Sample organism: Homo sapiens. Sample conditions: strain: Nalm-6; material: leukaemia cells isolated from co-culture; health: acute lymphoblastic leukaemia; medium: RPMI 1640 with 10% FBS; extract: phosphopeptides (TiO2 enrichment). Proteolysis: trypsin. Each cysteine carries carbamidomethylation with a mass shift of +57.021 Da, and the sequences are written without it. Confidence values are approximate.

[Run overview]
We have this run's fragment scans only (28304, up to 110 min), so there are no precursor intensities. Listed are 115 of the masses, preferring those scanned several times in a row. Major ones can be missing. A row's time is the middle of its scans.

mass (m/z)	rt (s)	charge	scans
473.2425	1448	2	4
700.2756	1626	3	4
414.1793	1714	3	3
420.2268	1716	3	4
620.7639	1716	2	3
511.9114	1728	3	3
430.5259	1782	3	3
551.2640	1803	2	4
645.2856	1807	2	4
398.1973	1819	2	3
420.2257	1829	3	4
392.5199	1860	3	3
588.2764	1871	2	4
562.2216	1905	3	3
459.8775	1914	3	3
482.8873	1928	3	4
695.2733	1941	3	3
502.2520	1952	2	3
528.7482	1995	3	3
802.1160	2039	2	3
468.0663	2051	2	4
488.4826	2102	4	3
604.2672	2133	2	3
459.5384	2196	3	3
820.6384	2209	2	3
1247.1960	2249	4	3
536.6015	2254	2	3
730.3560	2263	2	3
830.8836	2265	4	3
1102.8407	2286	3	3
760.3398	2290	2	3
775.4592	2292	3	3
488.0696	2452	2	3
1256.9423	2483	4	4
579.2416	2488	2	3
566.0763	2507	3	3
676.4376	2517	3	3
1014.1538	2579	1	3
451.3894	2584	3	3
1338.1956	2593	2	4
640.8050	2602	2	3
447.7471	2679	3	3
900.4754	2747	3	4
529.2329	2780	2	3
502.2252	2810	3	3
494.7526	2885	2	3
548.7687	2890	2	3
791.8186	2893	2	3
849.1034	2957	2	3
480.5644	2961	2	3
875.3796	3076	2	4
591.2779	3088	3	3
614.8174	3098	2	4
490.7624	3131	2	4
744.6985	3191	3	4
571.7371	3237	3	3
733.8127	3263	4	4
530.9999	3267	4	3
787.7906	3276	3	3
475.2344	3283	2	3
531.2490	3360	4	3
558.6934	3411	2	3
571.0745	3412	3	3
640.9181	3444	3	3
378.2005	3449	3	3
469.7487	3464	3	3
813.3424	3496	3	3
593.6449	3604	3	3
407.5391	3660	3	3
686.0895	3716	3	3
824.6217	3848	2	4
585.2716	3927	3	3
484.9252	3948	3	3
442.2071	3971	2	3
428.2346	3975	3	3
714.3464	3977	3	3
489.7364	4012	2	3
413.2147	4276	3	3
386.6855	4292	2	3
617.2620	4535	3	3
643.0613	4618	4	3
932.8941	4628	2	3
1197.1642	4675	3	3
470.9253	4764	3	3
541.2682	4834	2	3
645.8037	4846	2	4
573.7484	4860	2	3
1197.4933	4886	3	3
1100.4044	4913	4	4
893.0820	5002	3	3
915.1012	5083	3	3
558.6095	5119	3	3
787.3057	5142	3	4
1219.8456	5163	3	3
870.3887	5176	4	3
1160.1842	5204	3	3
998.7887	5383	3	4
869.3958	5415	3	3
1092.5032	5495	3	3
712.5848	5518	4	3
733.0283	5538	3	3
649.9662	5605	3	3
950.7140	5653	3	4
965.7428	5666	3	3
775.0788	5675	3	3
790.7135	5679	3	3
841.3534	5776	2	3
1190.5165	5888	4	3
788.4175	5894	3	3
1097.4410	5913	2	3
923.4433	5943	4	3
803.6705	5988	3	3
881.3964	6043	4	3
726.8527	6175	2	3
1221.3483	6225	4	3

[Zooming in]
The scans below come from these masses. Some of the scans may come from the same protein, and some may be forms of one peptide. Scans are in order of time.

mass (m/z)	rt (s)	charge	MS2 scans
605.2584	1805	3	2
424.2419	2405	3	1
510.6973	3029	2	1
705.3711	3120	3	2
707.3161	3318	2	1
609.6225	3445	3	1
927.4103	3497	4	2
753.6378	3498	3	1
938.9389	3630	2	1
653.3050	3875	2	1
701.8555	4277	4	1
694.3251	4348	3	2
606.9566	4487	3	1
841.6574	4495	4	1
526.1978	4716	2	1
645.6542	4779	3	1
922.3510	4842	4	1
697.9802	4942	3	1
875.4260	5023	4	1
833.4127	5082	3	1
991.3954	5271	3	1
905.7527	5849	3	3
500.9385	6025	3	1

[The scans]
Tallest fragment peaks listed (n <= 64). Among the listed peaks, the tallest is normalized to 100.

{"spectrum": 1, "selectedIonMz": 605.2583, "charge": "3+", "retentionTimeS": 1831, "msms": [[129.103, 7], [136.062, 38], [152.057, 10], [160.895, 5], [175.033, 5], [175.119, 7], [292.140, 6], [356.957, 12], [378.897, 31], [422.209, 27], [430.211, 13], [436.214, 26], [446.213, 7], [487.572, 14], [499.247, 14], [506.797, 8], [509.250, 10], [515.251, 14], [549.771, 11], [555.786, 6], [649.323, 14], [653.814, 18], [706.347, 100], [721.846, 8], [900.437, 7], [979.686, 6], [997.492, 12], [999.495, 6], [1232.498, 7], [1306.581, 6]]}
Labelled peaks:
175.119 y1
649.323 y7
706.347 y8
422.209 y9(2+)
900.437 y10
997.492 y11
499.247 y11(2+)
549.771 y12(2+)
653.814 y14(2+)
487.572 y16(3+)
721.846 y16-H2O(2+)
292.140 int(PGH)
Best hit: GDT(ph)PGHATPGHGGATSSAR (85%); or anything else (15%)
Protein: Splicing factor 3B subunit 1 (SF3B1, O75533)

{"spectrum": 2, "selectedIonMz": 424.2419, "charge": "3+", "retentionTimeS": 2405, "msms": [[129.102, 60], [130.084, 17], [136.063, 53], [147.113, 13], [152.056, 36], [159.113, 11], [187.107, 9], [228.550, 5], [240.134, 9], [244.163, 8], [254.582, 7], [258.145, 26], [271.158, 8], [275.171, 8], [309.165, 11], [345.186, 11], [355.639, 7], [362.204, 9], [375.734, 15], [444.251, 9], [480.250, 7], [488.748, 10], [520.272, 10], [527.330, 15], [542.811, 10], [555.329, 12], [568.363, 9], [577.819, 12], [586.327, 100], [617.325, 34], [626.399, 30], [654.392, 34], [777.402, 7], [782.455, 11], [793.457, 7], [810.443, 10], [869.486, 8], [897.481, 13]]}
Labelled peaks:
147.113 y1
275.171 y2
362.204 y3
520.272 y5
617.325 y6
309.165 y6(2+)
542.811 y10(2+)
586.327 y11(2+)
187.107 b2
271.158 b5(2+)
654.392 b6
129.102 y1-H2O
130.084 y1-NH3
258.145 y2-NH3
159.113 a2
626.399 a6
345.186 int(STR)
Best hit: VSTRPLPSASQK (99%)
Protein: Protein LSM14 homolog A (LSM14A, Q8ND56)

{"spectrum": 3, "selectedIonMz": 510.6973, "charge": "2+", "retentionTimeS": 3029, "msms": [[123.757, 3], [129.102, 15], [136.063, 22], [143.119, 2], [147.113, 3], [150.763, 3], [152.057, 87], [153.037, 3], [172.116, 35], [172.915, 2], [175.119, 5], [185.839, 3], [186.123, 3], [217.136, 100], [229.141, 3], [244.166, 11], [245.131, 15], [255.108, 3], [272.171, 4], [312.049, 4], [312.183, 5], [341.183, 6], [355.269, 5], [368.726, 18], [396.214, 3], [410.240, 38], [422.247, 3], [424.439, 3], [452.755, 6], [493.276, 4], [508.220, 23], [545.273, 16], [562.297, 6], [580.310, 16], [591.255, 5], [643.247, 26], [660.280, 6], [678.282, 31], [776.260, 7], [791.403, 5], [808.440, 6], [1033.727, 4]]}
Labelled peaks:
147.113 y1
244.166 y2
508.220 y4
776.260 y6
245.131 b2
129.102 y1-H2O
410.240 y4-H3PO4
591.255 y5-H3PO4
678.282 y6-H3PO4
217.136 a2
Best hit: MIST(ph)PS(ph)PK (80%); or MIS(ph)TPS(ph)PK (20%)
Protein: Nuclear cap-binding protein subunit 3 (NCBP3, Q53F19)

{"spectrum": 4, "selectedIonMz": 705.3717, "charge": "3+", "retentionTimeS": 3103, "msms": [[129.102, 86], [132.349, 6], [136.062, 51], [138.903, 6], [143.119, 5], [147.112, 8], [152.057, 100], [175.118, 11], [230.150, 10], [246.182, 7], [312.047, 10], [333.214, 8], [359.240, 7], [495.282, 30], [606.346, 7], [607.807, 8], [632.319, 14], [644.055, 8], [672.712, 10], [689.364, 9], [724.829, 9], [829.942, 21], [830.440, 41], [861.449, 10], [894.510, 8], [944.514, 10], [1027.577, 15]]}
Labelled peaks:
147.112 y1
246.182 y2
333.214 y3
1027.577 y10
230.150 b2
129.102 y1-H2O
829.942 y16-H3PO4(2+)
944.514 y18-H3PO4(2+)
495.282 b9-H3PO4(2+)
672.712 precursor-H3PO4(3+)
830.440 y16-H3PO4(2+) 13C
Best hit: KTKPPRPDS(ph)PATTPNISVK (90%)
Protein: ETS-related transcription factor Elf-1 (ELF1, P32519)

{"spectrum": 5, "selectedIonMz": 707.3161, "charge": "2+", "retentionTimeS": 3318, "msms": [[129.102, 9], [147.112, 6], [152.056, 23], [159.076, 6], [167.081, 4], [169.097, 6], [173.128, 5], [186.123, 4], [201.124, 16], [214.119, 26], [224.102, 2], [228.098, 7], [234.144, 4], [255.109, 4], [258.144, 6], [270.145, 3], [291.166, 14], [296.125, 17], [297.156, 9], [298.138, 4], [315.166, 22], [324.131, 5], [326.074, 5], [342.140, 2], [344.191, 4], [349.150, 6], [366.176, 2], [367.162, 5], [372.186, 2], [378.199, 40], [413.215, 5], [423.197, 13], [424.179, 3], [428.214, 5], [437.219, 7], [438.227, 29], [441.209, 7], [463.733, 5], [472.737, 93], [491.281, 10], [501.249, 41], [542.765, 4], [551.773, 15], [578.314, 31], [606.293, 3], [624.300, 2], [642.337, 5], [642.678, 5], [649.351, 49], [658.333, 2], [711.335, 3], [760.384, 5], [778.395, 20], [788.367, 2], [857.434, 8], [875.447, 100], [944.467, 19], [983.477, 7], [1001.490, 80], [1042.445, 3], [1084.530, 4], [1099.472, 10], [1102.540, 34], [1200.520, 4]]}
Labelled peaks:
147.112 y1
234.144 y2
291.166 y3
378.199 y4
491.281 y5
578.314 y6
649.351 y7
778.395 y8
875.447 y9
438.227 y9(2+)
1042.445 y10
1099.472 y11
1200.520 y12
214.119 b3
315.166 b4
372.186 b5
129.102 y1-H2O
760.384 y8-H2O
857.434 y9-H2O
944.467 y10-H3PO4
472.737 y10-H3PO4(2+)
1001.490 y11-H3PO4
501.249 y11-H3PO4(2+)
1102.540 y12-H3PO4
551.773 y12-H3PO4(2+)
297.156 b4-H2O
441.209 b6-H3PO4
186.123 a3
344.191 a5
658.333 precursor-H3PO4(2+)
159.076 int(TG)
173.128 int(VT-CO)
201.124 int(VT)
258.144 int(GVT)
298.138 int(PEA)
326.074 int(TGS(ph))
Best hit: GGVTGS(ph)PEASISGSK (99%)
Protein: Neuroblast differentiation-associated protein AHNAK (AHNAK, Q09666)

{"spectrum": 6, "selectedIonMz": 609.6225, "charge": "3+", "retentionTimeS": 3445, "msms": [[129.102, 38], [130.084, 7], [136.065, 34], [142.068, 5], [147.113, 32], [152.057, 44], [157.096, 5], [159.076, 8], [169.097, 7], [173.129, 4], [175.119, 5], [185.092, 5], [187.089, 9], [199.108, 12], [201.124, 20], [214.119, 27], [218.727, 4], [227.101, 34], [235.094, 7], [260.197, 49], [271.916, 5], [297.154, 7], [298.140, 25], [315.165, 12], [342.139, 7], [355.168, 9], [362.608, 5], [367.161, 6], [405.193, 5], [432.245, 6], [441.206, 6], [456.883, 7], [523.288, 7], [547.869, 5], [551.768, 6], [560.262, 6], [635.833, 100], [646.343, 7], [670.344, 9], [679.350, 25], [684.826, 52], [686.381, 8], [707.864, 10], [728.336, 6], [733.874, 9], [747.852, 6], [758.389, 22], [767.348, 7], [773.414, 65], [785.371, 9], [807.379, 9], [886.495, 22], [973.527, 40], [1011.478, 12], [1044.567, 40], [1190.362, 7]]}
Compared with scan 5, this peptide measures about 413.23 Da heavier. Recurring here: scan 5's b3, b4 and y1.
Labelled peaks:
147.113 y1
260.197 y2
432.245 y4
684.826 y13(2+)
728.336 y14(2+)
807.379 y16(2+)
214.119 b3
315.165 b4
129.102 y1-H2O
130.084 y1-NH3
355.168 y6-H2O(2+)
686.381 y7-H3PO4
767.348 y7-NH3
773.414 y8-H3PO4
886.495 y9-H3PO4
973.527 y10-H3PO4
1044.567 y11-H3PO4
635.833 y13-H3PO4(2+)
679.350 y14-H3PO4(2+)
707.864 y15-H3PO4(2+)
747.852 y15-H2O(2+)
758.389 y16-H3PO4(2+)
297.154 b4-H2O
441.206 b6-H2O
157.096 int(GV)
159.076 int(TG)
173.129 int(VT-CO)
185.092 int(SP)
199.108 int(PE-CO)
201.124 int(VT)
227.101 int(PE)
298.140 int(PEA)
Best hit: GGVTGSPEASISGS(ph)KGDLK (85%); or GGVTGSPEASIS(ph)GSKGDLK (15%)
Protein: Neuroblast differentiation-associated protein AHNAK (AHNAK, Q09666)

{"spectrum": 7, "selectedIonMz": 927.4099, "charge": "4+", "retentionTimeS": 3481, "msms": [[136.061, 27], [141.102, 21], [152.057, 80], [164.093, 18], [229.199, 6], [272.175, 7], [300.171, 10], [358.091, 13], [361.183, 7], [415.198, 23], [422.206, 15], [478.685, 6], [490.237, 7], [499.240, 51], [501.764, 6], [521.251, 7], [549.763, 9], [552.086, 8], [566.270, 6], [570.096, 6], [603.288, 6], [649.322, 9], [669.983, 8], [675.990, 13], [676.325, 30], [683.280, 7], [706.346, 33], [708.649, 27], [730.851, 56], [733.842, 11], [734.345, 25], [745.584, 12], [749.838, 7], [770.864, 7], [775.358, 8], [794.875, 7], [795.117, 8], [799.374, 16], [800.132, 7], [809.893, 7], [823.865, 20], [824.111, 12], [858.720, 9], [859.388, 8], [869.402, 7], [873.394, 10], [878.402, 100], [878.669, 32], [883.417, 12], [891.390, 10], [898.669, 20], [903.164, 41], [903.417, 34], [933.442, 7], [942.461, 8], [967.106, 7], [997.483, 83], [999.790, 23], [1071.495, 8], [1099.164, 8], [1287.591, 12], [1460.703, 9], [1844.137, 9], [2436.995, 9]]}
Labelled peaks:
649.322 y7
706.346 y8
422.206 y9(2+)
997.483 y11
499.240 y11(2+)
549.763 y12(2+)
1460.703 y16
730.851 y16(2+)
708.649 y22(3+)
823.865 y34(4+)
300.171 b2
415.198 b3
869.402 b17(2+)
883.417 y10-NH3
490.237 y11-H2O(2+)
1287.591 y28-H2O(2+)
272.175 a2
824.111 y34(4+) 13C
Best hit: IWDPTPSHT(ph)PAGAATPGRGDT(ph)PGHATPGHGGATSSAR (15%); or IWDPTPSHTPAGAAT(ph)PGRGDT(ph)PGHATPGHGGATSSAR (15%); or IWDPTPSHT(ph)PAGAAT(ph)PGRGDTPGHATPGHGGATSSAR (10%); or IWDPT(ph)PSHT(ph)PAGAATPGRGDTPGHATPGHGGATSSAR (10%); or anything else (50%)
Protein: Splicing factor 3B subunit 1 (SF3B1, O75533), if the peptide is right

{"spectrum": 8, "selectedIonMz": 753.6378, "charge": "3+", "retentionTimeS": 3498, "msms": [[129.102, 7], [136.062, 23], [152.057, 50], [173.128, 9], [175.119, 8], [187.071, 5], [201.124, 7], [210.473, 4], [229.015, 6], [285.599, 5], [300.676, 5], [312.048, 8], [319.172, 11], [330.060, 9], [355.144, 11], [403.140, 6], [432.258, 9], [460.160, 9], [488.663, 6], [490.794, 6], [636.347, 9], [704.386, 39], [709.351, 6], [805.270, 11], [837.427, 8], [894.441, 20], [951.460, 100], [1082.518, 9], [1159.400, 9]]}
Labelled peaks:
175.119 y1
319.172 y3
432.258 y4
636.347 y6
837.427 y9
894.441 y10
951.460 y11
1082.518 y12
805.270 b10
403.140 b10(2+)
460.160 b12(2+)
488.663 b13(2+)
1159.400 b16-H2O
173.128 int(IS-CO)
201.124 int(IS)
Best hit: HS(ph)SGGGGGGAGGGGGSMGGGGSGFISGR (45%); or HSS(ph)GGGGGGAGGGGGSMGGGGSGFISGR (40%)
Protein: Protein AF-17 (MLLT6, P55198)

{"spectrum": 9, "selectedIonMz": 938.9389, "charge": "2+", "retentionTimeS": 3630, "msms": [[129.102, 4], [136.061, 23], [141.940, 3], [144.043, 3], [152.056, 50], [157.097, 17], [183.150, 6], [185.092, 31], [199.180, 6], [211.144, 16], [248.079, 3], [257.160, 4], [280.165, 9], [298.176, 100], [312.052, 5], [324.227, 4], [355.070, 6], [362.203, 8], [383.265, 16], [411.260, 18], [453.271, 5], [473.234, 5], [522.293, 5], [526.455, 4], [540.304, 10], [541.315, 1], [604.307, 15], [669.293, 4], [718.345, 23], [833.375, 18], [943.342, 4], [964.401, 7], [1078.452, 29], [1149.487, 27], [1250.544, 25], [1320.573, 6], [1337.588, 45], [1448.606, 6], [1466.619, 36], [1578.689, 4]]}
Labelled peaks:
362.203 y3
604.307 y5
718.345 y6
833.375 y7
1078.452 y9
1149.487 y10
1250.544 y11
1337.588 y12
669.293 y12(2+)
1466.619 y13
185.092 b2
298.176 b3
411.260 b4
540.304 b5
129.102 y1-H2O
257.160 y2-H2O
473.234 y4-NH3
1448.606 y13-H2O
280.165 b3-H2O
522.293 b5-H2O
157.097 a2
383.265 a4
183.150 int(PL-CO)
211.144 int(PL)
324.227 int(PLI)
453.271 int(PLIE)
Best hit: SPLIESTANMDNNQSQK (99%)
Protein: Protein phosphatase 1 regulatory subunit 12A (PPP1R12A, O14974)

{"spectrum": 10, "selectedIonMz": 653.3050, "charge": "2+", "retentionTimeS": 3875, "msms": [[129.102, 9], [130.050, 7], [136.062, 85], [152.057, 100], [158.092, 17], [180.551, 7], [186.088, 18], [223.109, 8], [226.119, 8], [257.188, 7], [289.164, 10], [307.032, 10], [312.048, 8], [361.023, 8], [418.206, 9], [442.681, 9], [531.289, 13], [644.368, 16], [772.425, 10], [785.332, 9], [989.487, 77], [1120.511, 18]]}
Labelled peaks:
289.164 y2
418.206 y3
531.289 y4
644.368 y5
772.425 y6
989.487 y8
1120.511 y9
186.088 b2
158.092 a2
Best hit: NAMGCQILENR (99%)
Protein: Tyrosine-protein kinase BTK (BTK, Q06187)

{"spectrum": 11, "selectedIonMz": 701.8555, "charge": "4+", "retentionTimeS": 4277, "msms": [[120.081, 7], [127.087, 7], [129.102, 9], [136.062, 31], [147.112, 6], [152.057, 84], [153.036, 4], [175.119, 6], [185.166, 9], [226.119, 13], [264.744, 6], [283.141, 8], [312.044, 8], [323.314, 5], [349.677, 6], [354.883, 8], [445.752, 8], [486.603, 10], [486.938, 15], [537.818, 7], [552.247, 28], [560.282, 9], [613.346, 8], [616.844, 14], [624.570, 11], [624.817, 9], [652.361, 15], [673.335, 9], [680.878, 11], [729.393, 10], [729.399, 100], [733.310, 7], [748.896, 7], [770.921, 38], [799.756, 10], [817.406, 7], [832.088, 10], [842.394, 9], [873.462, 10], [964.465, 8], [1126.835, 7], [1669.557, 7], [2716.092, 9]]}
Labelled peaks:
175.119 y1
445.752 y9(2+)
537.818 y11(2+)
616.844 y13(2+)
652.361 y14(2+)
680.878 y15(2+)
729.399 y16(2+)
486.603 y16(3+)
873.462 y9-NH3
770.921 y17-H3PO4(2+)
185.166 a2
226.119 int(PGA)
283.141 int(PQG)
486.938 y16(3+) 13C
Best hit: VLPQGPPT(ph)PAKT(ph)PGASAALPGRPGGPPR (90%)
Protein: Codanin-1 (CDAN1, Q8IWY9)

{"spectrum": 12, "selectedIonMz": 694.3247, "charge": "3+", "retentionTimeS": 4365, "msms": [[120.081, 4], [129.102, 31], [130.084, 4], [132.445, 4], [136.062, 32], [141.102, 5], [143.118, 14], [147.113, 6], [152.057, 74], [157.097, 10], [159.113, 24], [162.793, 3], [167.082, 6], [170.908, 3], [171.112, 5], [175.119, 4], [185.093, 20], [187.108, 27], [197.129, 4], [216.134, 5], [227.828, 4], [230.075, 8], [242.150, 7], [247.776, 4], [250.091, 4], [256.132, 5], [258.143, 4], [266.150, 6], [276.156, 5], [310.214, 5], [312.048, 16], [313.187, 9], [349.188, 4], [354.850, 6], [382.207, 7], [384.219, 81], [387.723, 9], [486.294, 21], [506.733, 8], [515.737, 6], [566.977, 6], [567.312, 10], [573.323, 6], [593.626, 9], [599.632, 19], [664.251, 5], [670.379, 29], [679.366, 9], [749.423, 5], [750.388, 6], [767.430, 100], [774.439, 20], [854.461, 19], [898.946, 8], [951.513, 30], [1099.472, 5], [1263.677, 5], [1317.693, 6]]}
Labelled peaks:
147.113 y1
276.156 y2
486.294 y4
573.323 y5
670.379 y6
767.430 y7
384.219 y7(2+)
854.461 y8
951.513 y9
187.108 b2
129.102 y1-H2O
130.084 y1-NH3
258.143 y2-H2O
749.423 y7-H2O
567.312 y11-H3PO4(2+)
1317.693 y13-H3PO4
898.946 y17-H3PO4(2+)
266.150 b3-H2O
159.113 a2
157.097 int(SP-CO)
167.082 int(SP-H2O)
185.093 int(SP)
216.134 int(SK)
313.187 int(PSK)
Best hit: VSPSKS(ph)PSLS(ph)PSPPSPLEK (70%); or VSPS(ph)KSPSLS(ph)PSPPSPLEK (15%); or VSPSKSPS(ph)LS(ph)PSPPSPLEK (5%)
Protein: Microtubule-associated protein 1B (MAP1B, P46821)

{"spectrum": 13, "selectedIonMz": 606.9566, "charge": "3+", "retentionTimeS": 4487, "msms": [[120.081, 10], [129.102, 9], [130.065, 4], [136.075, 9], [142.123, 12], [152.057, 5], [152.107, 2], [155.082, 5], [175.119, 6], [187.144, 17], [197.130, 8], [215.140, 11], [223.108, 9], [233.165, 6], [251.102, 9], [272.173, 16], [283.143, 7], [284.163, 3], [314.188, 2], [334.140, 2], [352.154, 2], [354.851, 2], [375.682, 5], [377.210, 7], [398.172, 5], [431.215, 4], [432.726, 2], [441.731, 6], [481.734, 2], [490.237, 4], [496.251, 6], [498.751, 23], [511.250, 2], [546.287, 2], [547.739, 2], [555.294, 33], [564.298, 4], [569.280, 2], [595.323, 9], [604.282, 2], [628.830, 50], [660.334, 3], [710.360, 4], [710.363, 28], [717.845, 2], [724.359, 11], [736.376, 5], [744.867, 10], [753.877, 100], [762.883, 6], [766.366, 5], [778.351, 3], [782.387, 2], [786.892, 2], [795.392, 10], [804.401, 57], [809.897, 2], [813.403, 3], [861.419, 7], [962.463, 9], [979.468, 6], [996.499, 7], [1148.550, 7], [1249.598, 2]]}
Labelled peaks:
175.119 y1
272.173 y2
314.188 y5(2+)
547.739 y9(2+)
604.282 y10(2+)
215.140 b2
377.210 y7-H3PO4(2+)
441.731 y8-H3PO4(2+)
996.499 y9-H3PO4
498.751 y9-H3PO4(2+)
555.294 y10-H3PO4(2+)
628.830 y11-H3PO4(2+)
710.360 y12-H3PO4(2+)
753.877 y13-H3PO4(2+)
804.401 y14-H3PO4(2+)
197.130 b2-H2O
284.163 b3-H2O
187.144 a2
223.108 int(SY-CO)
251.102 int(SY)
398.172 int(SYF)
120.081 immonium F
136.075 immonium Y
Best hit: ITSYFLNEGS(ph)QARPR (99%)
Protein: Ribonuclease H2 subunit A (RNASEH2A, O75792)

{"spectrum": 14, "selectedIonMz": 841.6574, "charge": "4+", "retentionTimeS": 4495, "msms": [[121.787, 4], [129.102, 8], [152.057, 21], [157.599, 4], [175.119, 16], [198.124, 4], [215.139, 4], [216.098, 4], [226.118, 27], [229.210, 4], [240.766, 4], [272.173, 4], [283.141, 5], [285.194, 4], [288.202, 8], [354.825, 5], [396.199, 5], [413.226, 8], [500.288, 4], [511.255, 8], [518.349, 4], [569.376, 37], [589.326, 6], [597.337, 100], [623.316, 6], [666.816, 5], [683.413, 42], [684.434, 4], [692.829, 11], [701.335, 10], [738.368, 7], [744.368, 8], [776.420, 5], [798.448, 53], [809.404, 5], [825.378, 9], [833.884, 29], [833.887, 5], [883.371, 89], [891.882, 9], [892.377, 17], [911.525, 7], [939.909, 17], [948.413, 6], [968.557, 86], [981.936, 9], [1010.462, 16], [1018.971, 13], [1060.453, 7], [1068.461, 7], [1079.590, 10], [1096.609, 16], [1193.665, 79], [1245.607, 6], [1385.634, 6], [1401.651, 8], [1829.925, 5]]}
Labelled peaks:
175.119 y1
288.202 y2
569.376 y5
285.194 y5(2+)
683.413 y6
798.448 y7
911.525 y8
968.557 y9
1096.609 y10
1193.665 y11
597.337 y11(2+)
413.226 b3
511.255 b9(2+)
1245.607 b11
623.316 b11(2+)
666.816 b12(2+)
891.882 b16(2+)
948.413 b17(2+)
1079.590 y10-NH3
396.199 b3-NH3
589.326 b5-H2O
1401.651 b13-H3PO4
701.335 b13-H3PO4(2+)
883.371 b16-NH3(2+)
939.909 b17-NH3(2+)
198.124 int(QP-CO)
215.139 int(IT)
216.098 int(QS)
226.118 int(QP)
283.141 int(PQG)
892.377 b16(2+) 13C
Best hit: QRQPPGTQQSHSS(ph)PGEITSSPQGLDNPALLR (85%); or QRQPPGTQQSHS(ph)SPGEITSSPQGLDNPALLR (10%)
Protein: Protein DDI1 homolog 2 (DDI2, Q5TDH0)

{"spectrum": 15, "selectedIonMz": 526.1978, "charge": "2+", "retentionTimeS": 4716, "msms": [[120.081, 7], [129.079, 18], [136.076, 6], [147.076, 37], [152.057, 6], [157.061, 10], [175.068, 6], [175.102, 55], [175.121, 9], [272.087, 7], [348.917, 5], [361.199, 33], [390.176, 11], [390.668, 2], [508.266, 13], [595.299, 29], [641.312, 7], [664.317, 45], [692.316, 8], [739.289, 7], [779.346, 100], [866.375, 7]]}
Labelled peaks:
175.121 y1
361.199 y2
508.266 y3
595.299 y4
664.317 y5-H3PO4
779.346 y6-H3PO4
390.176 y6-H3PO4(2+)
866.375 y7-H3PO4
157.061 b2-H2O
272.087 b3-H2O
147.076 a2
120.081 immonium F
Best hit: SSDS(ph)SFWR (98%)
Protein: T-cell leukemia/lymphoma protein 1A (TCL1A, P56279)

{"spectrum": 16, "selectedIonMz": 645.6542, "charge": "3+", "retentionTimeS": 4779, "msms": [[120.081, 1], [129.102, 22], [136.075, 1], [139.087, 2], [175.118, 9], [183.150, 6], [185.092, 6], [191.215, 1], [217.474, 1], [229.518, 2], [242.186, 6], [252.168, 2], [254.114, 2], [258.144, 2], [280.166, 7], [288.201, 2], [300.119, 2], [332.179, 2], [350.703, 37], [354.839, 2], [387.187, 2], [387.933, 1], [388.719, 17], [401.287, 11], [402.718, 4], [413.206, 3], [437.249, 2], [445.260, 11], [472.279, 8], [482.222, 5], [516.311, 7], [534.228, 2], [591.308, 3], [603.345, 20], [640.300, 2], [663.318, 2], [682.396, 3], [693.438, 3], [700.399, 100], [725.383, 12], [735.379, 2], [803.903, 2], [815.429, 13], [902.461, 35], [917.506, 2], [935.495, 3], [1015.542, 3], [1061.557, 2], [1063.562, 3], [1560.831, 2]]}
Labelled peaks:
175.118 y1
288.201 y2
401.287 y3
516.311 y4
603.345 y5
700.399 y6
350.703 y6(2+)
815.429 y7
902.461 y8
1015.542 y9
640.300 y11(2+)
242.186 b2
472.279 b4
591.308 y11-H3PO4(2+)
725.383 b7-H3PO4
185.092 int(PS)
300.119 int(SDP)
413.206 int(PLSD)
Best hit: IKTEPSS(ph)PLSDPSDIIR (98%)
Protein: Zinc finger and BTB domain-containing protein 21 (ZBTB21, Q9ULJ3)

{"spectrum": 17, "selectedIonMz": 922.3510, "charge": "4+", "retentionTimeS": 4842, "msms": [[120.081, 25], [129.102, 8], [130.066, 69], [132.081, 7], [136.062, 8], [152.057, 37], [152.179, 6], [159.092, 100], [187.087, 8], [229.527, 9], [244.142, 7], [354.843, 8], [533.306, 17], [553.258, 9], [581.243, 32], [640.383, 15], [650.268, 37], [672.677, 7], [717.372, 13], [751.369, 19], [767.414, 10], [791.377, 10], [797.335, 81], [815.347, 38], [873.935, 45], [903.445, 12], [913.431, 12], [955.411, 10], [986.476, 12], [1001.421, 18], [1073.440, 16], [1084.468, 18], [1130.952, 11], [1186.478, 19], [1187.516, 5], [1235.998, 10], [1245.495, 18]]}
Labelled peaks:
533.306 y5
791.377 y7
581.243 b5
815.347 b7
1001.421 b8
129.102 y1-H2O
650.268 b6-H2O
717.372 b7-H3PO4
797.335 b7-H2O
903.445 b8-H3PO4
1084.468 b9-H2O
120.081 immonium F
159.092 immonium W
Best hit: RS(ph)TGVSFWTQDS(ph)DENEQEQQS(ph)DTEEGSNKK (10%); or RST(ph)GVSFWTQDS(ph)DENEQEQQS(ph)DTEEGSNKK (10%); or RS(ph)TGVSFWTQDSDENEQEQQS(ph)DT(ph)EEGSNKK (5%); or RST(ph)GVSFWTQDSDENEQEQQS(ph)DT(ph)EEGSNKK (5%); or anything else (70%)
Protein: Protein phosphatase 1 regulatory subunit 12A (PPP1R12A, O14974), if the peptide is right

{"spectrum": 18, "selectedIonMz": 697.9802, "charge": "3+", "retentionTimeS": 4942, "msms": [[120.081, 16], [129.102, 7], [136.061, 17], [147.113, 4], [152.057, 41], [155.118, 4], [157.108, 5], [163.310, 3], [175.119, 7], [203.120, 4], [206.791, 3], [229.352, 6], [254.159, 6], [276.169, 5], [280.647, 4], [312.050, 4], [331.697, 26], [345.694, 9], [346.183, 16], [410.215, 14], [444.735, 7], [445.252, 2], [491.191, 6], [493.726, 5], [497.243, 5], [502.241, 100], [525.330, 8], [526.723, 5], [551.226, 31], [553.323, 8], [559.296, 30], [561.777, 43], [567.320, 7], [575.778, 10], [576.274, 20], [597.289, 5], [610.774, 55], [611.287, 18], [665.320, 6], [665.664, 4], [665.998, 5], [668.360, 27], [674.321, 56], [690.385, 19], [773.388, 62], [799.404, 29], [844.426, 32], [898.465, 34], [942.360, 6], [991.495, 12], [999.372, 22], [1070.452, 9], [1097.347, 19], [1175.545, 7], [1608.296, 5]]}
Labelled peaks:
175.119 y1
346.183 y3
445.252 y4
559.296 y5
674.321 y6
773.388 y7
844.426 y8
991.495 y9
254.159 b2
553.323 b4
690.385 b5
345.694 b5(2+)
410.215 b6(2+)
551.226 b8(2+)
157.108 y1-H2O
1175.545 y11-H3PO4
502.241 b8-H3PO4(2+)
575.778 b9-H3PO4(2+)
611.287 b10-H3PO4(2+)
525.330 a4
665.320 precursor-H3PO4(3+)
120.081 immonium F
Best hit: RPLWHES(ph)DFAVDNVGNR (90%)
Protein: G patch domain-containing protein 2 (GPATCH2, Q9NW75)

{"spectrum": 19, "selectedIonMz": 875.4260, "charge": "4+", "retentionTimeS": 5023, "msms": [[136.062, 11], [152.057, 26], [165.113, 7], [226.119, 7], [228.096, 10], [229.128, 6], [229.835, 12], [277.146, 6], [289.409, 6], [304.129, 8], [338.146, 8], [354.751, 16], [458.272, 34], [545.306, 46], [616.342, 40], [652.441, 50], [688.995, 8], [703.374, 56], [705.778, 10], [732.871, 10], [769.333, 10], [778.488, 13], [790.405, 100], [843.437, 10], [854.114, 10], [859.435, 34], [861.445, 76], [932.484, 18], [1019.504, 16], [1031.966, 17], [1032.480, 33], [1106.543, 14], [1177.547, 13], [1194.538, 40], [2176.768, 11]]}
Labelled peaks:
458.272 y4
545.306 y5
616.342 y6
703.374 y7
790.405 y8
861.445 y9
932.484 y10
1019.504 y11
1106.543 y12
1194.538 b11
843.437 y9-H2O
304.129 b5-NH3(2+)
1032.480 b21-NH3(2+)
226.119 int(PAG)
Best hit: INKTS(ph)PVTASDPAGPSYAAATLQASSAASSASPVSR (65%); or INKT(ph)SPVTASDPAGPSYAAATLQASSAASSASPVSR (10%); or INKTSPVT(ph)ASDPAGPSYAAATLQASSAASSASPVSR (5%); or anything else (20%)
Protein: DNA repair protein XRCC1 (XRCC1, P18887)

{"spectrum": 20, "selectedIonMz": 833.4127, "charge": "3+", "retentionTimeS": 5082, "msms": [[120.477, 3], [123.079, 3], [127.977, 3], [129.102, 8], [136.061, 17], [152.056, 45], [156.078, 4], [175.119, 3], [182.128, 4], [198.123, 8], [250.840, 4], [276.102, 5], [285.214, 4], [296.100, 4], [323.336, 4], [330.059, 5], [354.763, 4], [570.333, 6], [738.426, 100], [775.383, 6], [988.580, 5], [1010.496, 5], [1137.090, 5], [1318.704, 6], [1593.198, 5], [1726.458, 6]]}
Labelled peaks:
175.119 y1
570.333 y6
738.426 y8
988.580 y10
1318.704 y14
296.100 b2
198.123 b2-H3PO4
775.383 b15-H3PO4(2+)
Best hit: KS(ph)PTMEQAVQTASAHLPAPAAVGR (85%); or anything else (15%)
Protein: Protein LSM14 homolog A (LSM14A, Q8ND56)

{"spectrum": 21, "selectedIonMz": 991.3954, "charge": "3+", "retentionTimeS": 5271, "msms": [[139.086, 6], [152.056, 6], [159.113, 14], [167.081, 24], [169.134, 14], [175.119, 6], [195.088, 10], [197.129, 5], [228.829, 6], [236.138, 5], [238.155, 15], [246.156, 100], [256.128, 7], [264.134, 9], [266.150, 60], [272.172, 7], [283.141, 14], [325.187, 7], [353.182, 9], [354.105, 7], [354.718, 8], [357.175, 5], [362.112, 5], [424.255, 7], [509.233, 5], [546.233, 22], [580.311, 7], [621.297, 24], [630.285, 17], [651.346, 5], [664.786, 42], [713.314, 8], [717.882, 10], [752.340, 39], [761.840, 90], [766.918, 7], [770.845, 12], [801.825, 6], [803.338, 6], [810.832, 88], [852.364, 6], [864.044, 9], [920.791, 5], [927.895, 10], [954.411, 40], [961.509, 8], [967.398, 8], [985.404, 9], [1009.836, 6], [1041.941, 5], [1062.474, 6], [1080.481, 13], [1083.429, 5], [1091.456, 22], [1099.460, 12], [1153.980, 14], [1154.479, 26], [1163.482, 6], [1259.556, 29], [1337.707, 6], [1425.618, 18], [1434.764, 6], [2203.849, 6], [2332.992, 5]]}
Labelled peaks:
175.119 y1
246.156 y2
621.297 y5
752.340 y6
954.411 y8
1091.456 y9
546.233 y9(2+)
1259.556 y11
630.285 y11(2+)
810.832 y14(2+)
354.105 b3
664.786 y12-H3PO4(2+)
1425.618 y13-H3PO4
713.314 y13-H3PO4(2+)
761.840 y14-H3PO4(2+)
801.825 y14-H2O(2+)
852.364 y15-H2O(2+)
256.128 b3-H3PO4
353.182 b4-H3PO4
580.311 b6-H3PO4
2203.849 b20-NH3
159.113 a2
985.404 precursor-H2O(3+)
169.134 int(PV-CO)
197.129 int(PV)
325.187 int(PVQ)
357.175 int(QDL)
362.112 int(PPS(ph))
Best hit: SVS(ph)PVQDLDDDTPPS(ph)PAHSDMPYDAR (65%); or S(ph)VSPVQDLDDDTPPS(ph)PAHSDMPYDAR (30%); or SVSPVQDLDDDT(ph)PPS(ph)PAHSDMPYDAR (5%)
Protein: Forkhead box protein N3 (FOXN3, O00409)

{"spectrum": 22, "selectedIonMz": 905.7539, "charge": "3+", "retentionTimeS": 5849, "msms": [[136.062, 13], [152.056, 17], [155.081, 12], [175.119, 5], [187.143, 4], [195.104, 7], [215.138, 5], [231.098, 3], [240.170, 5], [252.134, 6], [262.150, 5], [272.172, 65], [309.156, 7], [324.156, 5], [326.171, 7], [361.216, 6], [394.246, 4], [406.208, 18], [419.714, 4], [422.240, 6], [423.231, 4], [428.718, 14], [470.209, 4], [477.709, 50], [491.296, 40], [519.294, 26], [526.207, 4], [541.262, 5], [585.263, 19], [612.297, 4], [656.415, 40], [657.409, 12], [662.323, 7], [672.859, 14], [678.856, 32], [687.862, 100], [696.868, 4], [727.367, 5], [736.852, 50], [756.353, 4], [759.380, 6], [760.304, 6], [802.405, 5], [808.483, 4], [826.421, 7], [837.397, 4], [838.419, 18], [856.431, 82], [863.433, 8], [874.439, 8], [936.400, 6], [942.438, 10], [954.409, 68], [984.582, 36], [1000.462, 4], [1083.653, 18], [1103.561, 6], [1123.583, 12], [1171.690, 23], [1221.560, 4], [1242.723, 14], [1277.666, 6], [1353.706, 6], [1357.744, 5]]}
Labelled peaks:
175.119 y1
272.172 y2
526.207 y4
760.304 y6
954.409 y8
477.709 y8(2+)
1221.560 y11
736.852 y14(2+)
231.098 b2
662.323 y6-H3PO4
759.380 y7-H3PO4
856.431 y8-H3PO4
936.400 y8-H2O
428.718 y8-H3PO4(2+)
1123.583 y11-H3PO4
1277.666 y13-H3PO4
687.862 y14-H3PO4(2+)
326.171 b3-H2O
612.297 b6-H2O
756.353 b8-H2O
942.438 b9-H2O
155.081 int(GP)
187.143 int(TI-CO)
215.138 int(TI)
252.134 int(PPG)
309.156 int(PGPG)
324.156 int(PEP)
406.208 int(PPGPG)
422.240 int(PGPGI)
519.294 int(PPGPGI)
Best hit: ETIQGTGSWGPEPPGPGIPPAYSS(ph)PR (70%); or ETIQGTGSWGPEPPGPGIPPAYS(ph)SPR (20%)
Protein: Sentrin-specific protease 3 (SENP3, Q9H4L4)

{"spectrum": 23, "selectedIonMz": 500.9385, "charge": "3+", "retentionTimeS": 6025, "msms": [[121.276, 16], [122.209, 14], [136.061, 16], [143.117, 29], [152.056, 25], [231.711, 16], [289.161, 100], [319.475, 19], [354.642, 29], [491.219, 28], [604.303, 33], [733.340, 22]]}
Labelled peaks:
289.161 y2
491.219 y4
604.303 y5
733.340 y6
143.117 a2
Best hit: GLITIAAQELSDNR (90%)
Protein: Copine-2 (CPNE2, Q96FN4)

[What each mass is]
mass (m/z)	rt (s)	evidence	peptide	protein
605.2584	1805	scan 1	GDT(ph)PGHATPGHGGATSSAR	SF3B1
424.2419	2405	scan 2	VSTRPLPSASQK	LSM14A
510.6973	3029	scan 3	MIST(ph)PS(ph)PK (site uncertain)	NCBP3
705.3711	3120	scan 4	KTKPPRPDS(ph)PATTPNISVK	ELF1
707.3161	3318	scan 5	GGVTGS(ph)PEASISGSK	AHNAK
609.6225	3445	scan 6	GGVTGSPEASISGS(ph)KGDLK (site uncertain)	AHNAK
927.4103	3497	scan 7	IWDPTPSHT(ph)PAGAATPGRGDT(ph)PGHATPGHGGATSSAR (only a guess)	SF3B1, if the peptide is right
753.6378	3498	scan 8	HS(ph)SGGGGGGAGGGGGSMGGGGSGFISGR (site uncertain)	MLLT6
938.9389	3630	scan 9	SPLIESTANMDNNQSQK	PPP1R12A
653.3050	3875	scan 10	NAMGCQILENR	BTK
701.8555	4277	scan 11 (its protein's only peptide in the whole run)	VLPQGPPT(ph)PAKT(ph)PGASAALPGRPGGPPR	CDAN1 (rests on one peptide)
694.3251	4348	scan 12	VSPSKS(ph)PSLS(ph)PSPPSPLEK (site uncertain)	MAP1B
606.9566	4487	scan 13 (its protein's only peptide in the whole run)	ITSYFLNEGS(ph)QARPR	RNASEH2A (rests on one peptide)
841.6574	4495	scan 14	QRQPPGTQQSHSS(ph)PGEITSSPQGLDNPALLR (site uncertain)	DDI2
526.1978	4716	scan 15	SSDS(ph)SFWR	TCL1A
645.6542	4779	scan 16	IKTEPSS(ph)PLSDPSDIIR	ZBTB21
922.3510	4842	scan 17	RS(ph)TGVSFWTQDS(ph)DENEQEQQS(ph)DTEEGSNKK (only a guess)	PPP1R12A, if the peptide is right
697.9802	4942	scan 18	RPLWHES(ph)DFAVDNVGNR	GPATCH2
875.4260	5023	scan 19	INKTS(ph)PVTASDPAGPSYAAATLQASSAASSASPVSR (site uncertain)	XRCC1
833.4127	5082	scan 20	KS(ph)PTMEQAVQTASAHLPAPAAVGR	LSM14A
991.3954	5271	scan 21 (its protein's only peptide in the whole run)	SVS(ph)PVQDLDDDTPPS(ph)PAHSDMPYDAR (site uncertain)	FOXN3 (rests on one peptide)
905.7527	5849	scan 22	ETIQGTGSWGPEPPGPGIPPAYSS(ph)PR (site uncertain)	SENP3
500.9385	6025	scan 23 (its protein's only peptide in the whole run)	GLITIAAQELSDNR	CPNE2 (rests on one peptide)

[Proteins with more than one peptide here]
- Scans 2 and 20: 2 peptides of Protein LSM14 homolog A (LSM14A, Q8ND56). These scans cover residues 191-214 and 218-229 of its 463 residues.
- Scans 5 and 6: 2 peptides of Neuroblast differentiation-associated protein AHNAK (AHNAK, Q09666). These scans cover residues 5726-5744 of its 5890 residues.